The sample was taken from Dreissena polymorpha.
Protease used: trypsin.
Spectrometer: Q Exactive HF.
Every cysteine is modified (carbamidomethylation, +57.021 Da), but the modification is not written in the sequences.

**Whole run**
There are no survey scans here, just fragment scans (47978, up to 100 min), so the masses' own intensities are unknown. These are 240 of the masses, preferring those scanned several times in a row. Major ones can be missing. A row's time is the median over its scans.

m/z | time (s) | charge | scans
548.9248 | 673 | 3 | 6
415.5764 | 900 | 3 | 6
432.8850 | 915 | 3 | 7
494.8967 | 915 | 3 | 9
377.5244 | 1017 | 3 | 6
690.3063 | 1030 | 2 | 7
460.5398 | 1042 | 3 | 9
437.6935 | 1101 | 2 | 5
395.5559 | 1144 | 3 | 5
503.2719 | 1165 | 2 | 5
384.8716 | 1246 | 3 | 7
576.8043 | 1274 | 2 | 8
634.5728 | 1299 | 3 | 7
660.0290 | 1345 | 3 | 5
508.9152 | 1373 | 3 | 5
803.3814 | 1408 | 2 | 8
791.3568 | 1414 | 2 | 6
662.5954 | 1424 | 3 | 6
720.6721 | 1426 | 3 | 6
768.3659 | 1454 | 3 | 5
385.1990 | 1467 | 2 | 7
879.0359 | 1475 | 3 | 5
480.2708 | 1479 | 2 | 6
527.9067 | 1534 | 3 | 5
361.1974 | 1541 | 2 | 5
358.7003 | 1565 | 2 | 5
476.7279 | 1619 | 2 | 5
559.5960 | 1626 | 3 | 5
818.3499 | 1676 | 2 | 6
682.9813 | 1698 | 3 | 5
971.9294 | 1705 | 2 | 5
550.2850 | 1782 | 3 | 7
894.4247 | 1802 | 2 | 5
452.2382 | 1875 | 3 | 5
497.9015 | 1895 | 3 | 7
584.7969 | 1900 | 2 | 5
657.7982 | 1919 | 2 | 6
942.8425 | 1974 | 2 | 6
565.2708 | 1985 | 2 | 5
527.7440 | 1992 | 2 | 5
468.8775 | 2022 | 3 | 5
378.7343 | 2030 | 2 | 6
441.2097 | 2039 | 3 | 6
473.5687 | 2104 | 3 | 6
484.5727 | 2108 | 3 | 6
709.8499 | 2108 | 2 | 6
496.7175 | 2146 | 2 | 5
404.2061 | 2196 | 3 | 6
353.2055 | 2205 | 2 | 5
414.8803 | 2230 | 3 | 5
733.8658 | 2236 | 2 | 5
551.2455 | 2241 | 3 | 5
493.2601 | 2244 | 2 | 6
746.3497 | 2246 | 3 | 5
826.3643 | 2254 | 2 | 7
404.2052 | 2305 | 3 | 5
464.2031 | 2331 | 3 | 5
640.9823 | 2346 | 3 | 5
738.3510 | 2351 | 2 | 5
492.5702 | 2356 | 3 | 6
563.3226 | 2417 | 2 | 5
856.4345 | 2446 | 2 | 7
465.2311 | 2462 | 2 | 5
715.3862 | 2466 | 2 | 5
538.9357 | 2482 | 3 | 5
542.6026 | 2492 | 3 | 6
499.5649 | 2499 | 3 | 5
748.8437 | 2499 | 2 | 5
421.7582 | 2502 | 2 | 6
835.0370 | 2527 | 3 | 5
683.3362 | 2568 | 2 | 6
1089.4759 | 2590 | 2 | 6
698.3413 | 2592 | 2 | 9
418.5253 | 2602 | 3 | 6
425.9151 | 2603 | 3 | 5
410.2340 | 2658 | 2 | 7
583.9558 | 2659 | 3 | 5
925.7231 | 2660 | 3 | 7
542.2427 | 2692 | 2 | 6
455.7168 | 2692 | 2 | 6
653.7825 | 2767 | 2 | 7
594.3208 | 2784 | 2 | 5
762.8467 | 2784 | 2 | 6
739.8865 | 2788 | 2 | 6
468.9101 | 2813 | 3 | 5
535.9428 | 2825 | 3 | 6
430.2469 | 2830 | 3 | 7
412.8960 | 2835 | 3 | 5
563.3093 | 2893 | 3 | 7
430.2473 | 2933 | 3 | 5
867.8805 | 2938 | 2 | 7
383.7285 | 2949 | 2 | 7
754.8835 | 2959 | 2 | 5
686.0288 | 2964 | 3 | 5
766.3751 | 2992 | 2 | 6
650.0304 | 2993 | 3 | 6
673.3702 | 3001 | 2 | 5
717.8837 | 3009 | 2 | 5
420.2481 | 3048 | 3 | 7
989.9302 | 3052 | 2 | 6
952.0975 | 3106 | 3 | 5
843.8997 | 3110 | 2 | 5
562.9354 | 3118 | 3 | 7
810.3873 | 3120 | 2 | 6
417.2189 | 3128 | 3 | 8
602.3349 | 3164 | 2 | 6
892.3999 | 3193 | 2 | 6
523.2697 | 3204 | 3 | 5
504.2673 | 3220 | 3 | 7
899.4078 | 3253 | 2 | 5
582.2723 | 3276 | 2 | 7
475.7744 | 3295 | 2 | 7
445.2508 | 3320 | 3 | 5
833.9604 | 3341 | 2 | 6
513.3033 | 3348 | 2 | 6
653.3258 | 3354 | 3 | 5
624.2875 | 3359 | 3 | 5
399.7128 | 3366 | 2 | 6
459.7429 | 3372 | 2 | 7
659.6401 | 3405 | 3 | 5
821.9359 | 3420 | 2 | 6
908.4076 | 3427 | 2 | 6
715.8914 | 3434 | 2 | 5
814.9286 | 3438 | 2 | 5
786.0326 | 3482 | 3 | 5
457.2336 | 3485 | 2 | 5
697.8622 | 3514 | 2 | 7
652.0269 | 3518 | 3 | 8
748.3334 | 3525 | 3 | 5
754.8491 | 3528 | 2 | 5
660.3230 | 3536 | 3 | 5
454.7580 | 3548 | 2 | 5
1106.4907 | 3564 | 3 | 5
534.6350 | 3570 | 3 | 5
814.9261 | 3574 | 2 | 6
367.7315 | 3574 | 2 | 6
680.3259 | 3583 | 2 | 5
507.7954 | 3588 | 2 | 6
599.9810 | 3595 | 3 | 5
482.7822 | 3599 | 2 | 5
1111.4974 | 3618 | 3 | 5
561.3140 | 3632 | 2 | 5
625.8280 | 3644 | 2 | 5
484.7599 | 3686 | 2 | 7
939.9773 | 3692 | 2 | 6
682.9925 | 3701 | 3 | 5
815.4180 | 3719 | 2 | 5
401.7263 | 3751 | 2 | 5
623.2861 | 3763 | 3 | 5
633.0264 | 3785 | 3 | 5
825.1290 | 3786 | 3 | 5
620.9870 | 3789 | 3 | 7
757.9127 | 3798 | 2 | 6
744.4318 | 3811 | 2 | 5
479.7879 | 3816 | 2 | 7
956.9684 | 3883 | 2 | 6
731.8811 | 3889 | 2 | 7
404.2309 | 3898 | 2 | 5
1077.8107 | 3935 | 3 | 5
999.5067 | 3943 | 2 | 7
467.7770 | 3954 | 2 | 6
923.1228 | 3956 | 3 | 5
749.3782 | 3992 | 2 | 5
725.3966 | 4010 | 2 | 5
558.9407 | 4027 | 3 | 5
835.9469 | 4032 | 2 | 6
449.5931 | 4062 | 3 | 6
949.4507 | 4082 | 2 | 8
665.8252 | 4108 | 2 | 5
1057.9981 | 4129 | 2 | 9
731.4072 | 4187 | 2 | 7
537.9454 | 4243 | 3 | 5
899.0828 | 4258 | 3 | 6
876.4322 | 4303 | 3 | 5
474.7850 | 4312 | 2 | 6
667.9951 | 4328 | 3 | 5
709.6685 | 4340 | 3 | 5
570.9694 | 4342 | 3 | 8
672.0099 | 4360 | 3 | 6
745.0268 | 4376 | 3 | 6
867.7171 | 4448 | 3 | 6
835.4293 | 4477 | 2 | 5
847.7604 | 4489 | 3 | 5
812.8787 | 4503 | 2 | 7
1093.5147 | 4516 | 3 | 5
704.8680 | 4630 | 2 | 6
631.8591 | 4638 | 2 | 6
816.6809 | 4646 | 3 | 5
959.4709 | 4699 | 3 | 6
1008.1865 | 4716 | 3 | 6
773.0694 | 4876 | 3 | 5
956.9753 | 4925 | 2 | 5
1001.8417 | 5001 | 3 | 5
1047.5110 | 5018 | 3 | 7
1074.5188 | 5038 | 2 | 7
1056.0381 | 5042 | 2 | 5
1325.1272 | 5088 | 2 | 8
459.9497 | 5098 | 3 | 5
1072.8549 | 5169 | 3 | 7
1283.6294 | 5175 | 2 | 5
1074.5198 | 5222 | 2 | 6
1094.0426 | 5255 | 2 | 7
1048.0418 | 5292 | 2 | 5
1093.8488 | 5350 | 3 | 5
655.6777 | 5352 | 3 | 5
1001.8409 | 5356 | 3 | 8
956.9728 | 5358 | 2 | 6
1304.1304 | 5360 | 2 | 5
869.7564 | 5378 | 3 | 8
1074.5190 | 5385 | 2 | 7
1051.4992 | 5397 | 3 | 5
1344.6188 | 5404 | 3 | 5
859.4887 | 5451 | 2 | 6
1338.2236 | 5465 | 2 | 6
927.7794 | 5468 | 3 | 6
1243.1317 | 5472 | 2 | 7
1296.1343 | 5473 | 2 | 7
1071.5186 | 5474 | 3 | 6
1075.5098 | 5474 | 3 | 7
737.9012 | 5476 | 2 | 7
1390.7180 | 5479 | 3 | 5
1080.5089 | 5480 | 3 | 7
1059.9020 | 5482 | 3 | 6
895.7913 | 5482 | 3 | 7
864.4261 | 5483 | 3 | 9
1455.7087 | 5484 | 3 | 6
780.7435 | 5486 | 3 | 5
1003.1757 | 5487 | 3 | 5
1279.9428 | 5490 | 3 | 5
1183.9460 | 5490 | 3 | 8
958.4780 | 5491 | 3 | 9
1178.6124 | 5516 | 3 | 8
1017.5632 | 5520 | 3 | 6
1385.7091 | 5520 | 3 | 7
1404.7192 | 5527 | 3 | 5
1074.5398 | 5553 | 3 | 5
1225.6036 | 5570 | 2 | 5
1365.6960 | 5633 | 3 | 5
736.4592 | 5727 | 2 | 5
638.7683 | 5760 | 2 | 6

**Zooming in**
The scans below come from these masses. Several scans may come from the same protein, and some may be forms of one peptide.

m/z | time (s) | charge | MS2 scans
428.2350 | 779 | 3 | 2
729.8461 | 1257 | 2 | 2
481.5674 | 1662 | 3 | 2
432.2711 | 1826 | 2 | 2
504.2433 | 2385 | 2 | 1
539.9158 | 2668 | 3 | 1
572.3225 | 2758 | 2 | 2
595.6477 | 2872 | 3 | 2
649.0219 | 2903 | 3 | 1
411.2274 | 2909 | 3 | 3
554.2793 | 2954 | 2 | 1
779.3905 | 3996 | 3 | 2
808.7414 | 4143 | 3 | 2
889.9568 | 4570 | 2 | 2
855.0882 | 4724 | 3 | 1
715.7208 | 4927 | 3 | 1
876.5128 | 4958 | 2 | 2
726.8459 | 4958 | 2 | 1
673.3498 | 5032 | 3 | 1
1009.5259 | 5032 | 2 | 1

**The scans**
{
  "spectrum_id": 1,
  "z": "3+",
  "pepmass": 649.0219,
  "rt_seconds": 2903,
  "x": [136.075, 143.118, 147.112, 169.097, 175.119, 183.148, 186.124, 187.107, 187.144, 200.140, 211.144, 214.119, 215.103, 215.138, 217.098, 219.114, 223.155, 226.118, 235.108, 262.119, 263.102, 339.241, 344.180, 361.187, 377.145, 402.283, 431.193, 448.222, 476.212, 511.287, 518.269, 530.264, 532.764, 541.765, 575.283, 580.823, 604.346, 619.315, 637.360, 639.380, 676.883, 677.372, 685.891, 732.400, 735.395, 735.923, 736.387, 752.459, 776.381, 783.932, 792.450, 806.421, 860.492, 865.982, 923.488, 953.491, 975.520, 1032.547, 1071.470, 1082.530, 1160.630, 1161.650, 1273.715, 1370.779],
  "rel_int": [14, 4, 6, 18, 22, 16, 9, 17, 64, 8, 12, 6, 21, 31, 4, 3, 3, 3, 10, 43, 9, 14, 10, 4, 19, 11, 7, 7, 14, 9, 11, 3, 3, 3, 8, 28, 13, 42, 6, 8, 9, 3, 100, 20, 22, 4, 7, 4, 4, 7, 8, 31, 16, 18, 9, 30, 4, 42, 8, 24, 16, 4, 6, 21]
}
Best candidate: VDFNVPLKGDKITNTQR (0.99)
From: Phosphoglycerate kinase (DPMN_103136, A0A9D4H9A4)
Peak labels: 175.119 y1, 183.148 int. PL-CO, 186.124 int. KG, 187.107 a2, 187.144 int. IT-CO, 211.144 int. PL, 214.119 int. NV, 215.103 b2, 215.138 int. IT, 235.108 int. DF-CO, 262.119 int. FN, 263.102 int. DF, 339.241 int. PLK, 361.187 int. FNV, 377.145 int. DFN, 448.222 a4, 476.212 b4, 511.287 int. PLKGD, 518.269 y4, 575.283 b5, 580.823 y10++, 619.315 y5, 637.360 y11++, 639.380 int. PLKGDK, 676.883 y12-H2O++, 677.372 y12-NH3++, 685.891 y12++, 732.400 y6, 783.932 y14-NH3++, 792.450 y14++, 860.492 y7, 865.982 y15++, 923.488 y16++, 975.520 y8, 1032.547 y9, 1160.630 y10, 1273.715 y11, 1370.779 y12

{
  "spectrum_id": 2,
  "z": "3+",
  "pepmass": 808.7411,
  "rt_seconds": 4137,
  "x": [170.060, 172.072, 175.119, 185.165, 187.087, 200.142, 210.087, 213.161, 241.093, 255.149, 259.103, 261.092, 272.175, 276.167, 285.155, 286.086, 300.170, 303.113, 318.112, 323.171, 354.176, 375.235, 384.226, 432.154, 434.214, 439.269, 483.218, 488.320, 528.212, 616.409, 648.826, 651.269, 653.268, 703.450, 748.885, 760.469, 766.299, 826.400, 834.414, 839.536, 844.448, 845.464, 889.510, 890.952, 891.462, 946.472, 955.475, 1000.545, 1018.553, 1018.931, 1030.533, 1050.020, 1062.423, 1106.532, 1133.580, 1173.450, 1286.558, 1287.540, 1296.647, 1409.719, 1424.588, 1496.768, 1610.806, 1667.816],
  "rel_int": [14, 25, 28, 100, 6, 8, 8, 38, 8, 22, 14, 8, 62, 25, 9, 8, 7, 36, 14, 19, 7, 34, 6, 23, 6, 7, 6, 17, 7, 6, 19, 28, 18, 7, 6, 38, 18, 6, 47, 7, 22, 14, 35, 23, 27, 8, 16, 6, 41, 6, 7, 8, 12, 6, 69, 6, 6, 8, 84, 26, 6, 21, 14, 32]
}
Best candidate: VLNGMEIGNSLYDEEGSKIVTR (0.99)
From: Phosphoglycerate kinase (DPMN_103136, A0A9D4H9A4)
Peak labels: 172.072 int. NG, 175.119 y1, 185.165 a2, 213.161 b2, 241.093 int. GNS-H2O, 259.103 int. GNS, 261.092 int. ME, 276.167 y2, 285.155 int. LNG, 303.113 int. NGM, 318.112 int. GME, 375.235 y3, 384.226 b4, 432.154 int. NGME, 488.320 y4, 616.409 y5, 648.826 y11++, 703.450 y6, 748.885 y13++, 760.469 y7, 834.414 y15++, 889.510 y8, 890.952 y16++, 946.472 y17-H2O++, 955.475 y17++, 1000.545 y9-H2O, 1018.553 y9, 1106.532 y20++, 1133.580 y10, 1296.647 y11, 1409.719 y12, 1496.768 y13, 1610.806 y14, 1667.816 y15

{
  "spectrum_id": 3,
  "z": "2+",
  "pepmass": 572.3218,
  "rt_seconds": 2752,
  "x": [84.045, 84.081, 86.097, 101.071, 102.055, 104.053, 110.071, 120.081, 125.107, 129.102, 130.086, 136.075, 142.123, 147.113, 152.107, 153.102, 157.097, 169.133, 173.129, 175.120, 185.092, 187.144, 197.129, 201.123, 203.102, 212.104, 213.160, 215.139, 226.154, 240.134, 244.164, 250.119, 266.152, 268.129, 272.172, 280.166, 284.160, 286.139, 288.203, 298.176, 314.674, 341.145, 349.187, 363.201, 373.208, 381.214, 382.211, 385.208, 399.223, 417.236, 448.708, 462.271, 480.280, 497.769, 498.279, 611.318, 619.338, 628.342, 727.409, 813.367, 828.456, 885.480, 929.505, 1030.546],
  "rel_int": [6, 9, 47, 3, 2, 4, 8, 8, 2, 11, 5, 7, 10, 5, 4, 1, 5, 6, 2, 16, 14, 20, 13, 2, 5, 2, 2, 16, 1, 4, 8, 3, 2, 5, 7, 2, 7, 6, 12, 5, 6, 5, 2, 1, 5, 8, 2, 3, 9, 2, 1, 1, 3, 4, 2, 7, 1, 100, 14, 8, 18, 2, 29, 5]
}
Best candidate: LTTTVPNELR (0.99)
From: Fibrinogen C-terminal domain-containing protein (DPMN_084409, A0A9D3YBR1)
Peak labels: 84.045 immonium E-H2O, 86.097 immonium L/I, 102.055 immonium E, 173.129 int. TV-CO, 175.120 y1, 185.092 int. TT-H2O, 187.144 a2, 197.129 b2-H2O, 201.123 int. TV, 203.102 int. TT, 212.104 int. PN, 215.139 b2, 288.203 y2, 298.176 b3-H2O, 314.674 y5++, 341.145 int. PNE, 399.223 b4-H2O, 417.236 b4, 611.318 y5-NH3, 628.342 y5, 828.456 y7, 929.505 y8, 1030.546 y9

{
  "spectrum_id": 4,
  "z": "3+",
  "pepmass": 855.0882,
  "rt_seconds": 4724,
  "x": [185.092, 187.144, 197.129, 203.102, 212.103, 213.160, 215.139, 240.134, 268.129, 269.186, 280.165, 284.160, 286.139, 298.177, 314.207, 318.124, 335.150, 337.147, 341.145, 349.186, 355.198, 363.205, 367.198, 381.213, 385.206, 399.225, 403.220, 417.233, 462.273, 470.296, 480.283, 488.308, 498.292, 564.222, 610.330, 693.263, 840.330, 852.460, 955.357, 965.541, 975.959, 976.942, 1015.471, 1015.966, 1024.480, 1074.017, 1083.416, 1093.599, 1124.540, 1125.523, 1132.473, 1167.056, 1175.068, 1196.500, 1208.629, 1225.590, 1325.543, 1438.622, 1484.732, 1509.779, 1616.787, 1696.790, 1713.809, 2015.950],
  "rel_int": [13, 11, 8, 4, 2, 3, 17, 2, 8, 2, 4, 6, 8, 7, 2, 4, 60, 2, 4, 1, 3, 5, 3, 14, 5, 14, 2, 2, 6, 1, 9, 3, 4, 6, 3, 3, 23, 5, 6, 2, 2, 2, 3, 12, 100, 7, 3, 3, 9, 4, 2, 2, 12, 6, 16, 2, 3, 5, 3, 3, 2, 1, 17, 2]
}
Compared with scan 3, the neutral mass is about 1419.61 Da heavier. The peaks in common include scan 3's b2 and b4. Moved by the same mass, divided by the ion's charge: scan 3's y5++ to 1024.480 (y16++ here).
Best candidate: LTTTVPNELRIELQDFENDCR (0.99)
From: Fibrinogen C-terminal domain-containing protein (DPMN_084409, A0A9D3YBR1)
Peak labels: 185.092 int. TT-H2O, 187.144 a2, 197.129 b2-H2O, 203.102 int. TT, 212.103 int. PN, 215.139 b2, 298.177 b3-H2O, 318.124 y2-NH3, 335.150 y2, 341.145 int. PNE, 399.225 b4-H2O, 403.220 int. TTTV, 417.233 b4, 498.292 b5-H2O, 564.222 y4, 610.330 int. PNELR, 693.263 y5, 840.330 y6, 955.357 y7, 975.959 y15++, 1015.471 y16-H2O++, 1015.966 y16-NH3++, 1024.480 y16++, 1074.017 y17++, 1083.416 y8, 1124.540 y18++, 1175.068 y19++, 1196.500 y9, 1225.590 y20++, 1325.543 y10, 1438.622 y11

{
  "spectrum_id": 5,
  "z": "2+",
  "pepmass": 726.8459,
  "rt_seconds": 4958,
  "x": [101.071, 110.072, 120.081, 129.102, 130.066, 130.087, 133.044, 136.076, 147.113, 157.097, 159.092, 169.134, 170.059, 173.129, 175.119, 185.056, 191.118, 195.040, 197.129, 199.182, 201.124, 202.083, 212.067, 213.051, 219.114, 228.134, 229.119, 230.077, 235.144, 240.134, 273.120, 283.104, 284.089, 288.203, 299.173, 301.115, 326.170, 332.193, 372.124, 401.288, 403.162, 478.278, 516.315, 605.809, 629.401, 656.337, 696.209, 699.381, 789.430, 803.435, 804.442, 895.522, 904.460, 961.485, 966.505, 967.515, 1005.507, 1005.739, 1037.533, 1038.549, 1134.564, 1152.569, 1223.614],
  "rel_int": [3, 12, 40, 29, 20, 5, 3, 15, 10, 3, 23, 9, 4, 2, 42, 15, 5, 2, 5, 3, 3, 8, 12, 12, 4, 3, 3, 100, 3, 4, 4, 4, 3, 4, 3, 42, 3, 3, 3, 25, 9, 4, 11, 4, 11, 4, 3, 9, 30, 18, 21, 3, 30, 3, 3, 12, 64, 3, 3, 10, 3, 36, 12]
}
Best candidate: DNAFTDCLDLLR (0.99)
From: Fibrinogen C-terminal domain-containing protein (DPMN_084409, A0A9D3YBR1)
Peak labels: 120.081 immonium F, 133.044 immonium C(cam), 175.119 y1, 191.118 int. AF-CO, 201.124 int. LD-CO, 202.083 a2, 212.067 b2-H2O, 213.051 b2-NH3, 219.114 int. AF, 229.119 int. LD, 230.077 b2, 273.120 a3, 283.104 b3-H2O, 284.089 b3-NH3, 288.203 y2, 301.115 b3, 401.288 y3, 516.315 y4, 629.401 y5, 789.430 y6, 904.460 y7, 1005.507 y8, 1134.564 y9-H2O, 1152.569 y9, 1223.614 y10

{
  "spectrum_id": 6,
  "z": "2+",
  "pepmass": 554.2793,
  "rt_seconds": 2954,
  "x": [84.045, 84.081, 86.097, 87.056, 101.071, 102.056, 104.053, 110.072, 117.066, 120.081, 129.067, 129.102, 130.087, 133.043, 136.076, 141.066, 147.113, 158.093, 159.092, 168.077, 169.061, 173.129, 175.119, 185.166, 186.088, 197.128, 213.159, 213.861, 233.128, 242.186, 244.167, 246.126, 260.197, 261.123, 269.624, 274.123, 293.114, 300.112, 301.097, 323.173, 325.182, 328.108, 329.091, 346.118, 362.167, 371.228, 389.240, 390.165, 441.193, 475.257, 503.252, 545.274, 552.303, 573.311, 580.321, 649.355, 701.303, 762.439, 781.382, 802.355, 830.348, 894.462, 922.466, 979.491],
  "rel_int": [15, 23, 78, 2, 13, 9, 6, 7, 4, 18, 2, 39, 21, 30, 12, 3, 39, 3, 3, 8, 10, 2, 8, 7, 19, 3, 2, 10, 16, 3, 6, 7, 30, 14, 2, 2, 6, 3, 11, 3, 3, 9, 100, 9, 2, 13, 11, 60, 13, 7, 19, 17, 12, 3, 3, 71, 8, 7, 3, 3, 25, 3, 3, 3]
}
Best candidate: QGCLPYEIK (0.99)
From: Cathepsin B-like cysteine proteinase (DPMN_021154, A0A9D4SAV5)
Peak labels: 84.045 immonium E-H2O, 84.081 immonium K-NH3, 86.097 immonium L/I, 101.071 a1, 102.056 immonium E, 129.102 y1-H2O, 130.087 y1-NH3, 133.043 immonium C(cam), 136.076 immonium Y, 147.113 y1, 158.093 a2, 168.077 b2-H2O, 169.061 b2-NH3, 186.088 b2, 233.128 int. PY-CO, 242.186 y2-H2O, 246.126 int. CL-CO, 260.197 y2, 261.123 int. PY, 274.123 int. CL, 293.114 int. YE, 325.182 y5++, 328.108 b3-H2O, 329.091 b3-NH3, 346.118 b3, 371.228 y3-H2O, 389.240 y3, 390.165 int. PYE, 441.193 b4-H2O, 503.252 int. LPYE, 545.274 precursor-H2O++, 552.303 y4, 649.355 y5, 701.303 b6-H2O, 762.439 y6, 830.348 b7-H2O, 922.466 y7, 979.491 y8

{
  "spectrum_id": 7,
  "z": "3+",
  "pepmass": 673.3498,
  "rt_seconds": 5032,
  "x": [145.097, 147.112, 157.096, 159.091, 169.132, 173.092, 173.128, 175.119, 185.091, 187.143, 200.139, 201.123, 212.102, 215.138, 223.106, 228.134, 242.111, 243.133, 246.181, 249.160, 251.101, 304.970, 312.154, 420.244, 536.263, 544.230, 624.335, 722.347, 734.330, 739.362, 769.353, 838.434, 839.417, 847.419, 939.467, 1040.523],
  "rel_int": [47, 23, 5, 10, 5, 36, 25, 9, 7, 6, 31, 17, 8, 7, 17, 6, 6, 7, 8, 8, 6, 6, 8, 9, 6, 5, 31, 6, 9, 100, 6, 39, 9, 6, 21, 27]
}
Best candidate: TASYIESLITTVN[+0.9840]GFSSVK (0.99)
From: Fibrinogen C-terminal domain-containing protein (DPMN_084409, A0A9D3YBR1)
Peak labels: 145.097 a2, 147.112 y1, 173.092 b2, 173.128 int. SL-CO, 187.143 int. IT-CO, 201.123 int. SL, 215.138 int. IT, 223.106 int. SY-CO, 242.111 b3-H2O, 243.133 int. IE, 246.181 y2, 251.101 int. SY, 420.244 y4, 536.263 b5, 624.335 y6, 734.330 b7-H2O, 739.362 y7, 838.434 y8, 847.419 b8-H2O, 939.467 y9, 1040.523 y10

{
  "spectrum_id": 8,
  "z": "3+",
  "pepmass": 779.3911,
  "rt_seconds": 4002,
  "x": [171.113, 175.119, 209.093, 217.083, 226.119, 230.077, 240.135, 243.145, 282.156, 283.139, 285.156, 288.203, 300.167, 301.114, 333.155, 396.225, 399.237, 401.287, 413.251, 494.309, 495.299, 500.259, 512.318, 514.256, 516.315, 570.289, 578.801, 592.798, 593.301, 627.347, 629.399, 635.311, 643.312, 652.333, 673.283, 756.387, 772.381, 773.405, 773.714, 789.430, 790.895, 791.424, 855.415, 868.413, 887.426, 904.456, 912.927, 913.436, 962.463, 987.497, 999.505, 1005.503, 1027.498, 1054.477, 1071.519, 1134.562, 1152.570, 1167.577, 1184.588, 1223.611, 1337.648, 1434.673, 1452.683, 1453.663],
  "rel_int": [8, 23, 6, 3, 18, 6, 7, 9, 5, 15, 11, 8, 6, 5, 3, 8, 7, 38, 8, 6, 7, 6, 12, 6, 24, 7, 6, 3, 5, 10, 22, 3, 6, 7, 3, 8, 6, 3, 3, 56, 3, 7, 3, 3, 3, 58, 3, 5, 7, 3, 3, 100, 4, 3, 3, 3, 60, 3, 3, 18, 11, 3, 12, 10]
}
Compared with scan 5, this peptide measures about 883.47 Da heavier. The peaks in common include that scan's y3, y4, y5, y6, y7, y8, y9 and y10. Moved by the same mass: scan 5's b3 to 1184.588 (b11 here).
Best candidate: IGNKVDEKDNAFTDCLDLLR (0.99)
From: Fibrinogen C-terminal domain-containing protein (DPMN_084409, A0A9D3YBR1)
Peak labels: 171.113 b2, 175.119 y1, 217.083 int. TD, 230.077 int. DN, 243.145 int. NK, 285.156 b3, 288.203 y2, 300.167 int. GNK, 301.114 int. DNA, 333.155 int. NAF, 396.225 b4-NH3, 399.237 int. GNKV, 401.287 y3, 413.251 b4, 494.309 b5-H2O, 495.299 b5-NH3, 500.259 b9++, 512.318 b5, 516.315 y4, 592.798 b11++, 627.347 b6, 629.399 y5, 756.387 b7, 773.714 precursor-NH3+++, 789.430 y6, 790.895 y13++, 855.415 y14++, 887.426 y7-NH3, 904.456 y7, 912.927 y15++, 913.436 y15++ 13C, 962.463 y16++, 987.497 y8-H2O, 999.505 b9, 1005.503 y8, 1134.562 y9-H2O, 1152.570 y9, 1167.577 b11-NH3, 1184.588 b11, 1223.611 y10, 1337.648 y11, 1434.673 y12-H2O, 1452.683 y12

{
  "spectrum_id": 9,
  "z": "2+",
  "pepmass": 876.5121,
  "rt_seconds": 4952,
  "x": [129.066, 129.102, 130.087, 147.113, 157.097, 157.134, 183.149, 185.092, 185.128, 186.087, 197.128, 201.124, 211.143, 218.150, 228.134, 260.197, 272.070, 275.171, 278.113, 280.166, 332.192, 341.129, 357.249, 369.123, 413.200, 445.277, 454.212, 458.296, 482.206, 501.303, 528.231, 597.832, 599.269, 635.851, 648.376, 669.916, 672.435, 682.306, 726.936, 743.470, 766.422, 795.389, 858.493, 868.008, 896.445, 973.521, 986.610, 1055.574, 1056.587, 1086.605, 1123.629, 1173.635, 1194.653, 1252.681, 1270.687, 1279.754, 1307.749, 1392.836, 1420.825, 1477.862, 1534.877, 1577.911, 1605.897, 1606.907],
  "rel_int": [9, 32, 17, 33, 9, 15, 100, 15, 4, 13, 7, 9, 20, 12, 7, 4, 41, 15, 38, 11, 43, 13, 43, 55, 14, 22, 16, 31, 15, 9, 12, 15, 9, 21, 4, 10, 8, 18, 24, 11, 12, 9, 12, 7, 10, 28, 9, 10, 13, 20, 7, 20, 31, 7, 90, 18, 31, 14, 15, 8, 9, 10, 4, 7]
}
Best candidate: ALDNPVRPFLAILGGAK (0.99)
From: Phosphoglycerate kinase (DPMN_103136, A0A9D4H9A4)
Peak labels: 129.102 y1-H2O, 130.087 y1-NH3, 147.113 y1, 157.134 a2, 185.128 b2, 186.087 int. GGA, 201.124 y2-NH3, 218.150 y2, 228.134 int. LGG, 275.171 y3, 332.192 y4, 445.277 y5, 597.832 b11++, 669.916 y13++, 726.936 y14++, 766.422 b7, 868.008 precursor-NH3++, 986.610 y10, 1123.629 b10, 1194.653 b11, 1279.754 a12, 1307.749 b12, 1392.836 a13, 1420.825 b13, 1477.862 b14, 1534.877 b15, 1577.911 a16, 1605.897 b16, 1606.907 b16 13C

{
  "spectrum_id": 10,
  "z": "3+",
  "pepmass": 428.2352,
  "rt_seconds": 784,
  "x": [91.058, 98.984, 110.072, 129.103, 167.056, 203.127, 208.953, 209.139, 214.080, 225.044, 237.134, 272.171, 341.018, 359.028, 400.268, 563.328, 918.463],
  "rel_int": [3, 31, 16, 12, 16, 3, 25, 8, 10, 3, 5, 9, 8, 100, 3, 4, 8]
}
Best candidate: HVKPEEYKPR (0.99)
From: Actin-modulator (DPMN_118095, A0A9D4JQT0)
Peak labels: 110.072 immonium H, 209.139 a2, 237.134 b2, 272.171 y2, 400.268 y3, 563.328 y4, 918.463 y7

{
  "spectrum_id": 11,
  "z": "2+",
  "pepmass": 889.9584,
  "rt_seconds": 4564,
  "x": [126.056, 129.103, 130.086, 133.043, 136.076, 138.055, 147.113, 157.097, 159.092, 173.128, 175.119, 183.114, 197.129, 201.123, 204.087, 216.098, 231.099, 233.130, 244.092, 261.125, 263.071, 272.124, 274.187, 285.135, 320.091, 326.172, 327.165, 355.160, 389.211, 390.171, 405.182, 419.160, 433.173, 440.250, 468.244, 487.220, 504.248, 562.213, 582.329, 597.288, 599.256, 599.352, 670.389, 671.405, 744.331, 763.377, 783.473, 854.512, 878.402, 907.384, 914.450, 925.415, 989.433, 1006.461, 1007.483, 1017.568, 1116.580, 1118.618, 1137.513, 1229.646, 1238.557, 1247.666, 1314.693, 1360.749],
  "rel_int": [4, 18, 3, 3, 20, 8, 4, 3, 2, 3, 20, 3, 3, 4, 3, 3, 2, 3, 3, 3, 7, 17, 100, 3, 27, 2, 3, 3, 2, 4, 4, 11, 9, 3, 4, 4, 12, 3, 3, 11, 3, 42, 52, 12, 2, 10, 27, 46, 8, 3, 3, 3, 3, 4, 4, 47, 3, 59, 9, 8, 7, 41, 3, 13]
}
Best candidate: unassigned

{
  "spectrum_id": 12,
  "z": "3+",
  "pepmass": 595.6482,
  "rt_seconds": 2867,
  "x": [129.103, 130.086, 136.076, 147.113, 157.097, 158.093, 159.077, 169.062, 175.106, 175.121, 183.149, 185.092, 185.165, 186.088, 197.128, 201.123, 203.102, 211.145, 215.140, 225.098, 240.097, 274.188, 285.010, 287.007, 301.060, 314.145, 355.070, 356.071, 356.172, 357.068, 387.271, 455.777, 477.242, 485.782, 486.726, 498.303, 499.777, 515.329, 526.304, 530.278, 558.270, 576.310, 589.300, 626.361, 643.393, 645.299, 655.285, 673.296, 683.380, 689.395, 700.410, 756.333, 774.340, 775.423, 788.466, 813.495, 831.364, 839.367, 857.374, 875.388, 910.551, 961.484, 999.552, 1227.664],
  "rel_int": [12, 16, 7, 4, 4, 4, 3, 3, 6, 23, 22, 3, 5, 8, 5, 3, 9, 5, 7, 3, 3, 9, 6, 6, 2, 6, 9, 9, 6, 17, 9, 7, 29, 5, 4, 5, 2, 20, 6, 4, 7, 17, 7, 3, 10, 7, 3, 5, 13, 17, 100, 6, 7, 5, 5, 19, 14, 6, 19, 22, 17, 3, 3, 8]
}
Best candidate: TTFAHSETPIGQQLVR (0.99)
From: Fibrinogen C-terminal domain-containing protein (DPMN_084409, A0A9D3YBR1)
Peak labels: 158.093 y1-NH3, 175.106 a2, 175.121 y1, 183.149 int. PI-CO, 185.092 b2-H2O, 186.088 int. GQ, 203.102 b2, 211.145 int. PI, 225.098 int. HS, 274.188 y2, 314.145 b6-H2O++, 356.172 int. FAH, 387.271 y3, 455.777 y8++, 486.726 b9++, 498.303 y4-NH3, 515.329 y4, 558.270 b5, 626.361 y5-NH3, 643.393 y5, 645.299 b6, 683.380 y6-NH3, 700.410 y6, 756.333 b7-H2O, 774.340 b7, 813.495 y7, 857.374 b8-H2O, 875.388 b8, 910.551 y8, 1227.664 y11

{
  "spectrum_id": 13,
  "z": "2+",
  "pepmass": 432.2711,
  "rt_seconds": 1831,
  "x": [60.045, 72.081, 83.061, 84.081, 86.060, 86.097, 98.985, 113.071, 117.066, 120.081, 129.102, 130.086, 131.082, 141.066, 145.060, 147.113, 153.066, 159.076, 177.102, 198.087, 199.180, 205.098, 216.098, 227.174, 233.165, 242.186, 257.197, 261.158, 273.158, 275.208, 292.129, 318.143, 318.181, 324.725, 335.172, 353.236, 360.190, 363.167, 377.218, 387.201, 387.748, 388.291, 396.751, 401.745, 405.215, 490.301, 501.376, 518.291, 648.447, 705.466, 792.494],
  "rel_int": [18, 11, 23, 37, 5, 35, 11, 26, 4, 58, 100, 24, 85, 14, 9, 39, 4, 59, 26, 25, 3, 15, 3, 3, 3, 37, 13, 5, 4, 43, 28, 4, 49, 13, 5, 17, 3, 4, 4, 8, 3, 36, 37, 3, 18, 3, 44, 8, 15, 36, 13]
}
Best candidate: ASGFLLKK (0.99)
From: Phosphoglycerate kinase (DPMN_103136, A0A9D4H9A4)
Peak labels: 60.045 immonium S, 84.081 immonium K-NH3, 86.097 immonium L/I, 117.066 int. SG-CO, 120.081 immonium F, 129.102 y1-H2O, 130.086 y1-NH3, 131.082 a2, 141.066 b2-H2O, 145.060 int. SG, 147.113 y1, 159.076 b2, 177.102 int. GF-CO, 198.087 b3-H2O, 199.180 int. LL-CO, 205.098 int. GF, 216.098 b3, 227.174 int. LL, 233.165 int. FL-CO, 242.186 int. LK, 257.197 y2-H2O, 261.158 int. FL, 275.208 y2, 292.129 int. SGF, 318.181 int. GFL, 324.725 y5++, 335.172 a4, 353.236 y6++, 363.167 b4, 387.748 y7-H2O++, 388.291 y3, 396.751 y7++, 405.215 int. SGFL, 501.376 y4, 648.447 y5, 705.466 y6, 792.494 y7

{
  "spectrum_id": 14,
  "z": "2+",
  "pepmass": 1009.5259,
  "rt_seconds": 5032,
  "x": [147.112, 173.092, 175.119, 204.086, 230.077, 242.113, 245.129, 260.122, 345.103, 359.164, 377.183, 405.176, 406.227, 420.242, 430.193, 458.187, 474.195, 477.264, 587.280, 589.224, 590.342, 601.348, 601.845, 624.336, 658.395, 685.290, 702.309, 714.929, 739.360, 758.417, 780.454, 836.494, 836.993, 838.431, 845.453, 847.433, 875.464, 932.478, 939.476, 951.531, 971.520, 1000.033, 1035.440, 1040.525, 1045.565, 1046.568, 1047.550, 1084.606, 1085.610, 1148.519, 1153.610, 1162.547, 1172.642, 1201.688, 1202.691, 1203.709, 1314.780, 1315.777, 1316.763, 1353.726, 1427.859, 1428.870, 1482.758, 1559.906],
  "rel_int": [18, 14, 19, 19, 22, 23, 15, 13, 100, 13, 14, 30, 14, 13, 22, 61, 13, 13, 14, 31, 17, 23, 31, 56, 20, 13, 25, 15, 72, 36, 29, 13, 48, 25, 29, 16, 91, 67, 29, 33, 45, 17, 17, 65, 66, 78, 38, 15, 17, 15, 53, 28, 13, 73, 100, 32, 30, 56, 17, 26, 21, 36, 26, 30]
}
The same neutral mass as scan 7, in a different charge state and at about the same time. Recurring here: scan 7's b2, y1, y4, y6, y7, y8, y9 and y10.
Best candidate: TASYIESLITTVN[+0.9840]GFSSVK (0.99)
From: Fibrinogen C-terminal domain-containing protein (DPMN_084409, A0A9D3YBR1)
Peak labels: 147.112 y1, 173.092 b2, 242.113 b3-H2O, 260.122 b3, 405.176 b4-H2O, 420.242 y4, 624.336 y6, 739.360 y7, 838.431 y8, 939.476 y9, 1040.525 y10, 1153.610 y11, 1353.726 y13, 1482.758 y14

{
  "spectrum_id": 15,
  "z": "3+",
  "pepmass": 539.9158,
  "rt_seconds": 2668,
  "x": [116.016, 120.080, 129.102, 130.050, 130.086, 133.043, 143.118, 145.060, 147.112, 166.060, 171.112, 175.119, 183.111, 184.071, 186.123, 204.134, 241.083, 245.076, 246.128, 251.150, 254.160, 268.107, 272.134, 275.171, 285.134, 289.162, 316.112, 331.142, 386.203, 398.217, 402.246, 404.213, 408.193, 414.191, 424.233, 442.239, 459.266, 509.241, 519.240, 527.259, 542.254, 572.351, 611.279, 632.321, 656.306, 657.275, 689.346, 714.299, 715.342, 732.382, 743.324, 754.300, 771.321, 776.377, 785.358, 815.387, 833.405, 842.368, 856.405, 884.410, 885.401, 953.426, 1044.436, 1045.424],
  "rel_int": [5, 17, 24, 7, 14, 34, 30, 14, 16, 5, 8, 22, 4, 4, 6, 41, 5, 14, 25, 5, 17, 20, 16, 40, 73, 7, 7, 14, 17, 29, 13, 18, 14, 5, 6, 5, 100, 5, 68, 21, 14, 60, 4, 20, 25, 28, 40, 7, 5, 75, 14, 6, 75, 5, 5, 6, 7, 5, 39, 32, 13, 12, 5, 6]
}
Best candidate: FHLEEEGSGLDEAGK (0.99)
From: Phosphoglycerate kinase (DPMN_103136, A0A9D4H9A4)
Peak labels: 120.080 immonium F, 129.102 y1-H2O, 130.086 y1-NH3, 147.112 y1, 186.123 y2-H2O, 204.134 y2, 275.171 y3, 285.134 b2, 316.112 int. EEG, 386.203 y4-H2O, 398.217 b3, 404.213 y4, 408.193 y9-H2O++, 519.240 y5, 527.259 b4, 632.321 y6, 656.306 b5, 689.346 y7, 776.377 y8, 815.387 y9-H2O, 833.405 y9, 842.368 b7

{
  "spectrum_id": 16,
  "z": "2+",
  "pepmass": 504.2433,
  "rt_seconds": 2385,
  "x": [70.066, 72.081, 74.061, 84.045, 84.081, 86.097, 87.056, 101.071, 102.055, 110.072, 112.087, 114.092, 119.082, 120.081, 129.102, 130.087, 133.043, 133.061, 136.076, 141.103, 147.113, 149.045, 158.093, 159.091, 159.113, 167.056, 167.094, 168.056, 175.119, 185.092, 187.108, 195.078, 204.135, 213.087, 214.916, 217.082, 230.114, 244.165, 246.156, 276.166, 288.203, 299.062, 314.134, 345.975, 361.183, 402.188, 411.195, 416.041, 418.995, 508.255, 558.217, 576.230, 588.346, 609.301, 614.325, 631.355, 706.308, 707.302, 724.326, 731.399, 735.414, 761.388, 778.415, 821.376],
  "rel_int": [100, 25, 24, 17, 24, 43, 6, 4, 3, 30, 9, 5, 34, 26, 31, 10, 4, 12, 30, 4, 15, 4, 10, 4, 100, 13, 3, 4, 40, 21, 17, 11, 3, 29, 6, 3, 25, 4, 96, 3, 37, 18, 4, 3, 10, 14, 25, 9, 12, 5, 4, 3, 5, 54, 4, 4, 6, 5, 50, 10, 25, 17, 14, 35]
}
Best candidate: SVPDTFDAR (0.99)
From: Cathepsin B-like cysteine proteinase (DPMN_021154, A0A9D4SAV5)
Peak labels: 70.066 immonium P, 72.081 immonium V, 74.061 immonium T, 112.087 immonium R-NH3, 120.081 immonium F, 158.093 y1-NH3, 159.113 a2, 175.119 y1, 185.092 int. PD-CO, 187.108 b2, 213.087 int. PD, 217.082 int. DT, 246.156 y2, 314.134 int. PDT, 361.183 y3, 402.188 y7-H2O++, 411.195 y7++, 508.255 y4, 576.230 int. PDTFD, 609.301 y5, 706.308 y6-H2O, 707.302 y6-NH3, 724.326 y6, 821.376 y7

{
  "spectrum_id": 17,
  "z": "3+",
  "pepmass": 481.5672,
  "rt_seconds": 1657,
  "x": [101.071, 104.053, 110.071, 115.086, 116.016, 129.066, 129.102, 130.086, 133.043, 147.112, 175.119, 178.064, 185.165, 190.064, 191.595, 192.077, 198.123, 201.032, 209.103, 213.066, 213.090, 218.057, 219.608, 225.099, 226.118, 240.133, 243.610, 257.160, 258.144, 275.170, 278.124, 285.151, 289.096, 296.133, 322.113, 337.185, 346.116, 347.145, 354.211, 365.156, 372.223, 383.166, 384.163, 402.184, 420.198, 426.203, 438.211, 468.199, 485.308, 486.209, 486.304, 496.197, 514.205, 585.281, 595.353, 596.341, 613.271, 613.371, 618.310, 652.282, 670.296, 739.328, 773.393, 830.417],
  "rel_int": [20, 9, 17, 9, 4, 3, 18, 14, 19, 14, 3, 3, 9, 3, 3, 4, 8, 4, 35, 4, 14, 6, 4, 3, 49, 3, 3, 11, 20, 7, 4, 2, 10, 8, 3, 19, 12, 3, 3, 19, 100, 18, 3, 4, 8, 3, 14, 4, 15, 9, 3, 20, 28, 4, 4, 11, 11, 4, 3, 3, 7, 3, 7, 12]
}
Best candidate: AHSSMVGCQLPQK (0.99)
From: Phosphoglycerate kinase (DPMN_103136, A0A9D4H9A4)
Peak labels: 101.071 immonium Q, 104.053 immonium M, 110.071 immonium H, 129.102 y1-H2O, 130.086 y1-NH3, 133.043 immonium C(cam), 147.112 y1, 190.064 int. GC-CO, 198.123 int. PQ-CO, 209.103 b2, 218.057 int. GC, 225.099 int. HS, 226.118 int. PQ, 257.160 y2-H2O, 258.144 y2-NH3, 275.170 y2, 278.124 b3-H2O, 289.096 int. CQ, 296.133 b3, 346.116 int. GCQ, 354.211 y3-H2O, 365.156 b4-H2O, 372.223 y3, 383.166 b4, 485.308 y4, 486.209 a5, 496.197 b5-H2O, 514.205 b5, 585.281 a6, 596.341 y5-NH3, 613.271 b6, 613.371 y5, 652.282 b7-H2O, 670.296 b7, 773.393 y6, 830.417 y7

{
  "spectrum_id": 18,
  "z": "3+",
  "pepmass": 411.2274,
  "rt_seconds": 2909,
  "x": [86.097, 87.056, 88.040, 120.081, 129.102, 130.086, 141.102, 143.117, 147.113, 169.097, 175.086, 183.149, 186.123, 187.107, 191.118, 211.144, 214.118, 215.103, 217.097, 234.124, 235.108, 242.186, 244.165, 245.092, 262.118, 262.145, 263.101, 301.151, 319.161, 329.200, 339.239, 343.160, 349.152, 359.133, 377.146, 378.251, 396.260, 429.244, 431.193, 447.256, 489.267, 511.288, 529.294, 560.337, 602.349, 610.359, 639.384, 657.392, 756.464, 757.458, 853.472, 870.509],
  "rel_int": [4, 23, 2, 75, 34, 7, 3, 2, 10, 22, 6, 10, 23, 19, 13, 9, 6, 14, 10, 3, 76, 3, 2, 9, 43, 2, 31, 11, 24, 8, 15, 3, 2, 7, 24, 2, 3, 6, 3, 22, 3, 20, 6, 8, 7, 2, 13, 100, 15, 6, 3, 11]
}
Compared with scan 1, the neutral mass is about 713.38 Da lighter. The peaks in common include that scan's b2. Shifted by that mass: that scan's y7 to 147.113 (y1 here), y9 to 319.161 (y3 here), y10 to 447.256 (y4 here), y11 to 560.337 (y5 here), y12 to 657.392 (y6 here).
Best candidate: VDFNVPLKGDK (0.99)
From: Phosphoglycerate kinase (DPMN_103136, A0A9D4H9A4)
Peak labels: 86.097 immonium L/I, 87.056 immonium N, 88.040 immonium D, 120.081 immonium F, 129.102 y1-H2O, 130.086 y1-NH3, 147.113 y1, 183.149 int. PL-CO, 186.123 int. KG, 187.107 a2, 211.144 int. PL, 214.118 int. NV, 215.103 b2, 234.124 int. FN-CO, 235.108 int. DF-CO, 242.186 int. LK, 262.118 int. FN, 263.101 int. DF, 301.151 y3-H2O, 319.161 y3, 329.200 y6++, 339.239 int. PLK, 377.146 int. DFN, 396.260 int. PLKG, 429.244 y4-H2O, 447.256 y4, 511.288 int. PLKGD, 560.337 y5, 639.384 y6-H2O, 657.392 y6, 756.464 y7, 853.472 y8-NH3, 870.509 y8

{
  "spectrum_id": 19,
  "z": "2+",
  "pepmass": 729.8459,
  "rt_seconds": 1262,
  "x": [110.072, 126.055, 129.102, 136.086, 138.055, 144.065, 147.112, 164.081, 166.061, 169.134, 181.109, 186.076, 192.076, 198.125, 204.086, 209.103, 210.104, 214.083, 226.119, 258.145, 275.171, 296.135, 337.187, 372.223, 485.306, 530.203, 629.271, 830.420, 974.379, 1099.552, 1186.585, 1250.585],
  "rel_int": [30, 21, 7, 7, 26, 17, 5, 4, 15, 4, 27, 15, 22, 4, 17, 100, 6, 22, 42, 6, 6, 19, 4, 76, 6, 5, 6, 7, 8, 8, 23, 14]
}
Against scan 17, the neutral mass is about 16.00 Da heavier. Shared peaks include scan 17's b2, b3, y1, y2, y3, y4 and y7. Moved by the same mass: scan 17's b5 to 530.203, b6 to 629.271.
Best candidate: AHSSM[+15.9949]VGCQLPQK (0.99)
From: Phosphoglycerate kinase (DPMN_103136, A0A9D4H9A4)
Peak labels: 110.072 immonium H, 129.102 y1-H2O, 147.112 y1, 181.109 a2, 198.125 int. PQ-CO, 209.103 b2, 210.104 b2 13C, 226.119 int. PQ, 258.145 y2-NH3, 275.171 y2, 296.135 b3, 372.223 y3, 485.306 y4, 530.203 b5, 629.271 b6, 830.420 y7, 974.379 b9, 1099.552 y10-CH4SO, 1186.585 y11-CH4SO, 1250.585 y11

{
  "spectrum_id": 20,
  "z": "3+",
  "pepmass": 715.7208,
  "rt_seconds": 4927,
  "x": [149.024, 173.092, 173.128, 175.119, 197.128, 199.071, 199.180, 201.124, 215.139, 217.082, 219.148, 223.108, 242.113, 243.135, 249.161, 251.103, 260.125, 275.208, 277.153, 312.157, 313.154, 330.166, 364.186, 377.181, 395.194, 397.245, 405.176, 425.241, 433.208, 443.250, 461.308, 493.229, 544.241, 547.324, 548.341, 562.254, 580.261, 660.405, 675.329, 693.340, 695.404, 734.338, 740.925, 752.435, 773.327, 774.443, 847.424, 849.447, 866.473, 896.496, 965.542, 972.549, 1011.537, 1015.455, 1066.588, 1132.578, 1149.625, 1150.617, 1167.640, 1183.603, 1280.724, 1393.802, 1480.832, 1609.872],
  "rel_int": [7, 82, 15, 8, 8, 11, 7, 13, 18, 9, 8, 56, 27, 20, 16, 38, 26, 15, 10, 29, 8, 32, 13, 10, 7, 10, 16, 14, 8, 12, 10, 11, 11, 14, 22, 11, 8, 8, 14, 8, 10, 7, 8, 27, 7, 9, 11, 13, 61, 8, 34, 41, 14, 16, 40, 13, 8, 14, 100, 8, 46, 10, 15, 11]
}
Against scan 14, this peptide measures about 127.10 Da heavier. The peaks in common include scan 14's b2 and b3. Moved by the same mass: scan 14's y7 to 866.473 (y8 here), y8 to 965.542 (y9 here), y9 to 1066.588 (y10 here), y10 to 1167.640 (y11 here), y11 to 1280.724 (y12 here).
Best candidate: TASYIESLITTVNGFSSVKK (0.99)
From: Fibrinogen C-terminal domain-containing protein (DPMN_084409, A0A9D3YBR1)
Peak labels: 173.092 b2, 173.128 int. SL-CO, 197.128 int. IT-H2O, 199.071 int. ES-H2O, 201.124 int. SL, 215.139 int. IT, 217.082 int. ES, 223.108 int. SY-CO, 242.113 b3-H2O, 243.135 int. IE, 249.161 int. YI-CO, 251.103 int. SY, 260.125 b3, 275.208 y2, 277.153 int. YI, 312.157 int. IES-H2O, 330.166 int. IES, 364.186 int. SYI, 405.176 b4-H2O, 443.250 int. IESL, 461.308 y4, 493.229 int. SYIE, 548.341 y5, 695.404 y6, 734.338 b7-H2O, 740.925 y14++, 752.435 y7, 847.424 b8-H2O, 849.447 y8-NH3, 866.473 y8, 965.542 y9, 1066.588 y10, 1149.625 y11-H2O, 1150.617 y11-NH3, 1167.640 y11, 1280.724 y12, 1393.802 y13, 1480.832 y14, 1609.872 y15

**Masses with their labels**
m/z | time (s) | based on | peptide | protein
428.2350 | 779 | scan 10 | HVKPEEYKPR | Actin-modulator (A0A9D4JQT0)
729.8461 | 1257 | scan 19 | AHSSM[+15.9949]VGCQLPQK | Phosphoglycerate kinase (A0A9D4H9A4)
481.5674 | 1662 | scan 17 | AHSSMVGCQLPQK | Phosphoglycerate kinase (A0A9D4H9A4)
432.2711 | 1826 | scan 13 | ASGFLLKK | Phosphoglycerate kinase (A0A9D4H9A4)
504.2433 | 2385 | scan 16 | SVPDTFDAR | Cathepsin B-like cysteine proteinase (A0A9D4SAV5)
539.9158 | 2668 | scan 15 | FHLEEEGSGLDEAGK | Phosphoglycerate kinase (A0A9D4H9A4)
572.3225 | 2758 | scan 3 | LTTTVPNELR | Fibrinogen C-terminal domain-containing protein (A0A9D3YBR1)
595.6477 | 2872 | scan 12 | TTFAHSETPIGQQLVR | Fibrinogen C-terminal domain-containing protein (A0A9D3YBR1)
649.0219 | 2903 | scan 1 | VDFNVPLKGDKITNTQR | Phosphoglycerate kinase (A0A9D4H9A4)
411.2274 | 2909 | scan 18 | VDFNVPLKGDK | Phosphoglycerate kinase (A0A9D4H9A4)
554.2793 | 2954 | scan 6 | QGCLPYEIK | Cathepsin B-like cysteine proteinase (A0A9D4SAV5)
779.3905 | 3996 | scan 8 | IGNKVDEKDNAFTDCLDLLR | Fibrinogen C-terminal domain-containing protein (A0A9D3YBR1)
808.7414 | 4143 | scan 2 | VLNGMEIGNSLYDEEGSKIVTR | Phosphoglycerate kinase (A0A9D4H9A4)
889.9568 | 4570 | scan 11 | no label | -
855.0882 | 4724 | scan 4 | LTTTVPNELRIELQDFENDCR | Fibrinogen C-terminal domain-containing protein (A0A9D3YBR1)
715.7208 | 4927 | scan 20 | TASYIESLITTVNGFSSVKK | Fibrinogen C-terminal domain-containing protein (A0A9D3YBR1)
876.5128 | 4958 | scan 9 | ALDNPVRPFLAILGGAK | Phosphoglycerate kinase (A0A9D4H9A4)
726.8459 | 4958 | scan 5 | DNAFTDCLDLLR | Fibrinogen C-terminal domain-containing protein (A0A9D3YBR1)
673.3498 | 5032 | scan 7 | TASYIESLITTVN[+0.9840]GFSSVK | Fibrinogen C-terminal domain-containing protein (A0A9D3YBR1)
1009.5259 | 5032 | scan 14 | TASYIESLITTVN[+0.9840]GFSSVK | Fibrinogen C-terminal domain-containing protein (A0A9D3YBR1)

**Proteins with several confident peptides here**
- Scans 1, 2, 9, 13, 15, 17, 18 and 19: 7 peptides of Phosphoglycerate kinase (DPMN_103136, A0A9D4H9A4). These scans cover residues 22-38, 122-136, 170-190, 198-214 and 245-266 of its 415 residues.
- Scans 3, 4, 5, 7, 8, 12, 14 and 20: 7 peptides of Fibrinogen C-terminal domain-containing protein (DPMN_084409, A0A9D3YBR1). These scans cover residues 48-63, 103-122, 135-154 and 228-248 of its 354 residues.
- Scans 6 and 16: 2 peptides of Cathepsin B-like cysteine proteinase (DPMN_021154, A0A9D4SAV5). These scans cover residues 84-92 and 181-189 of its 336 residues.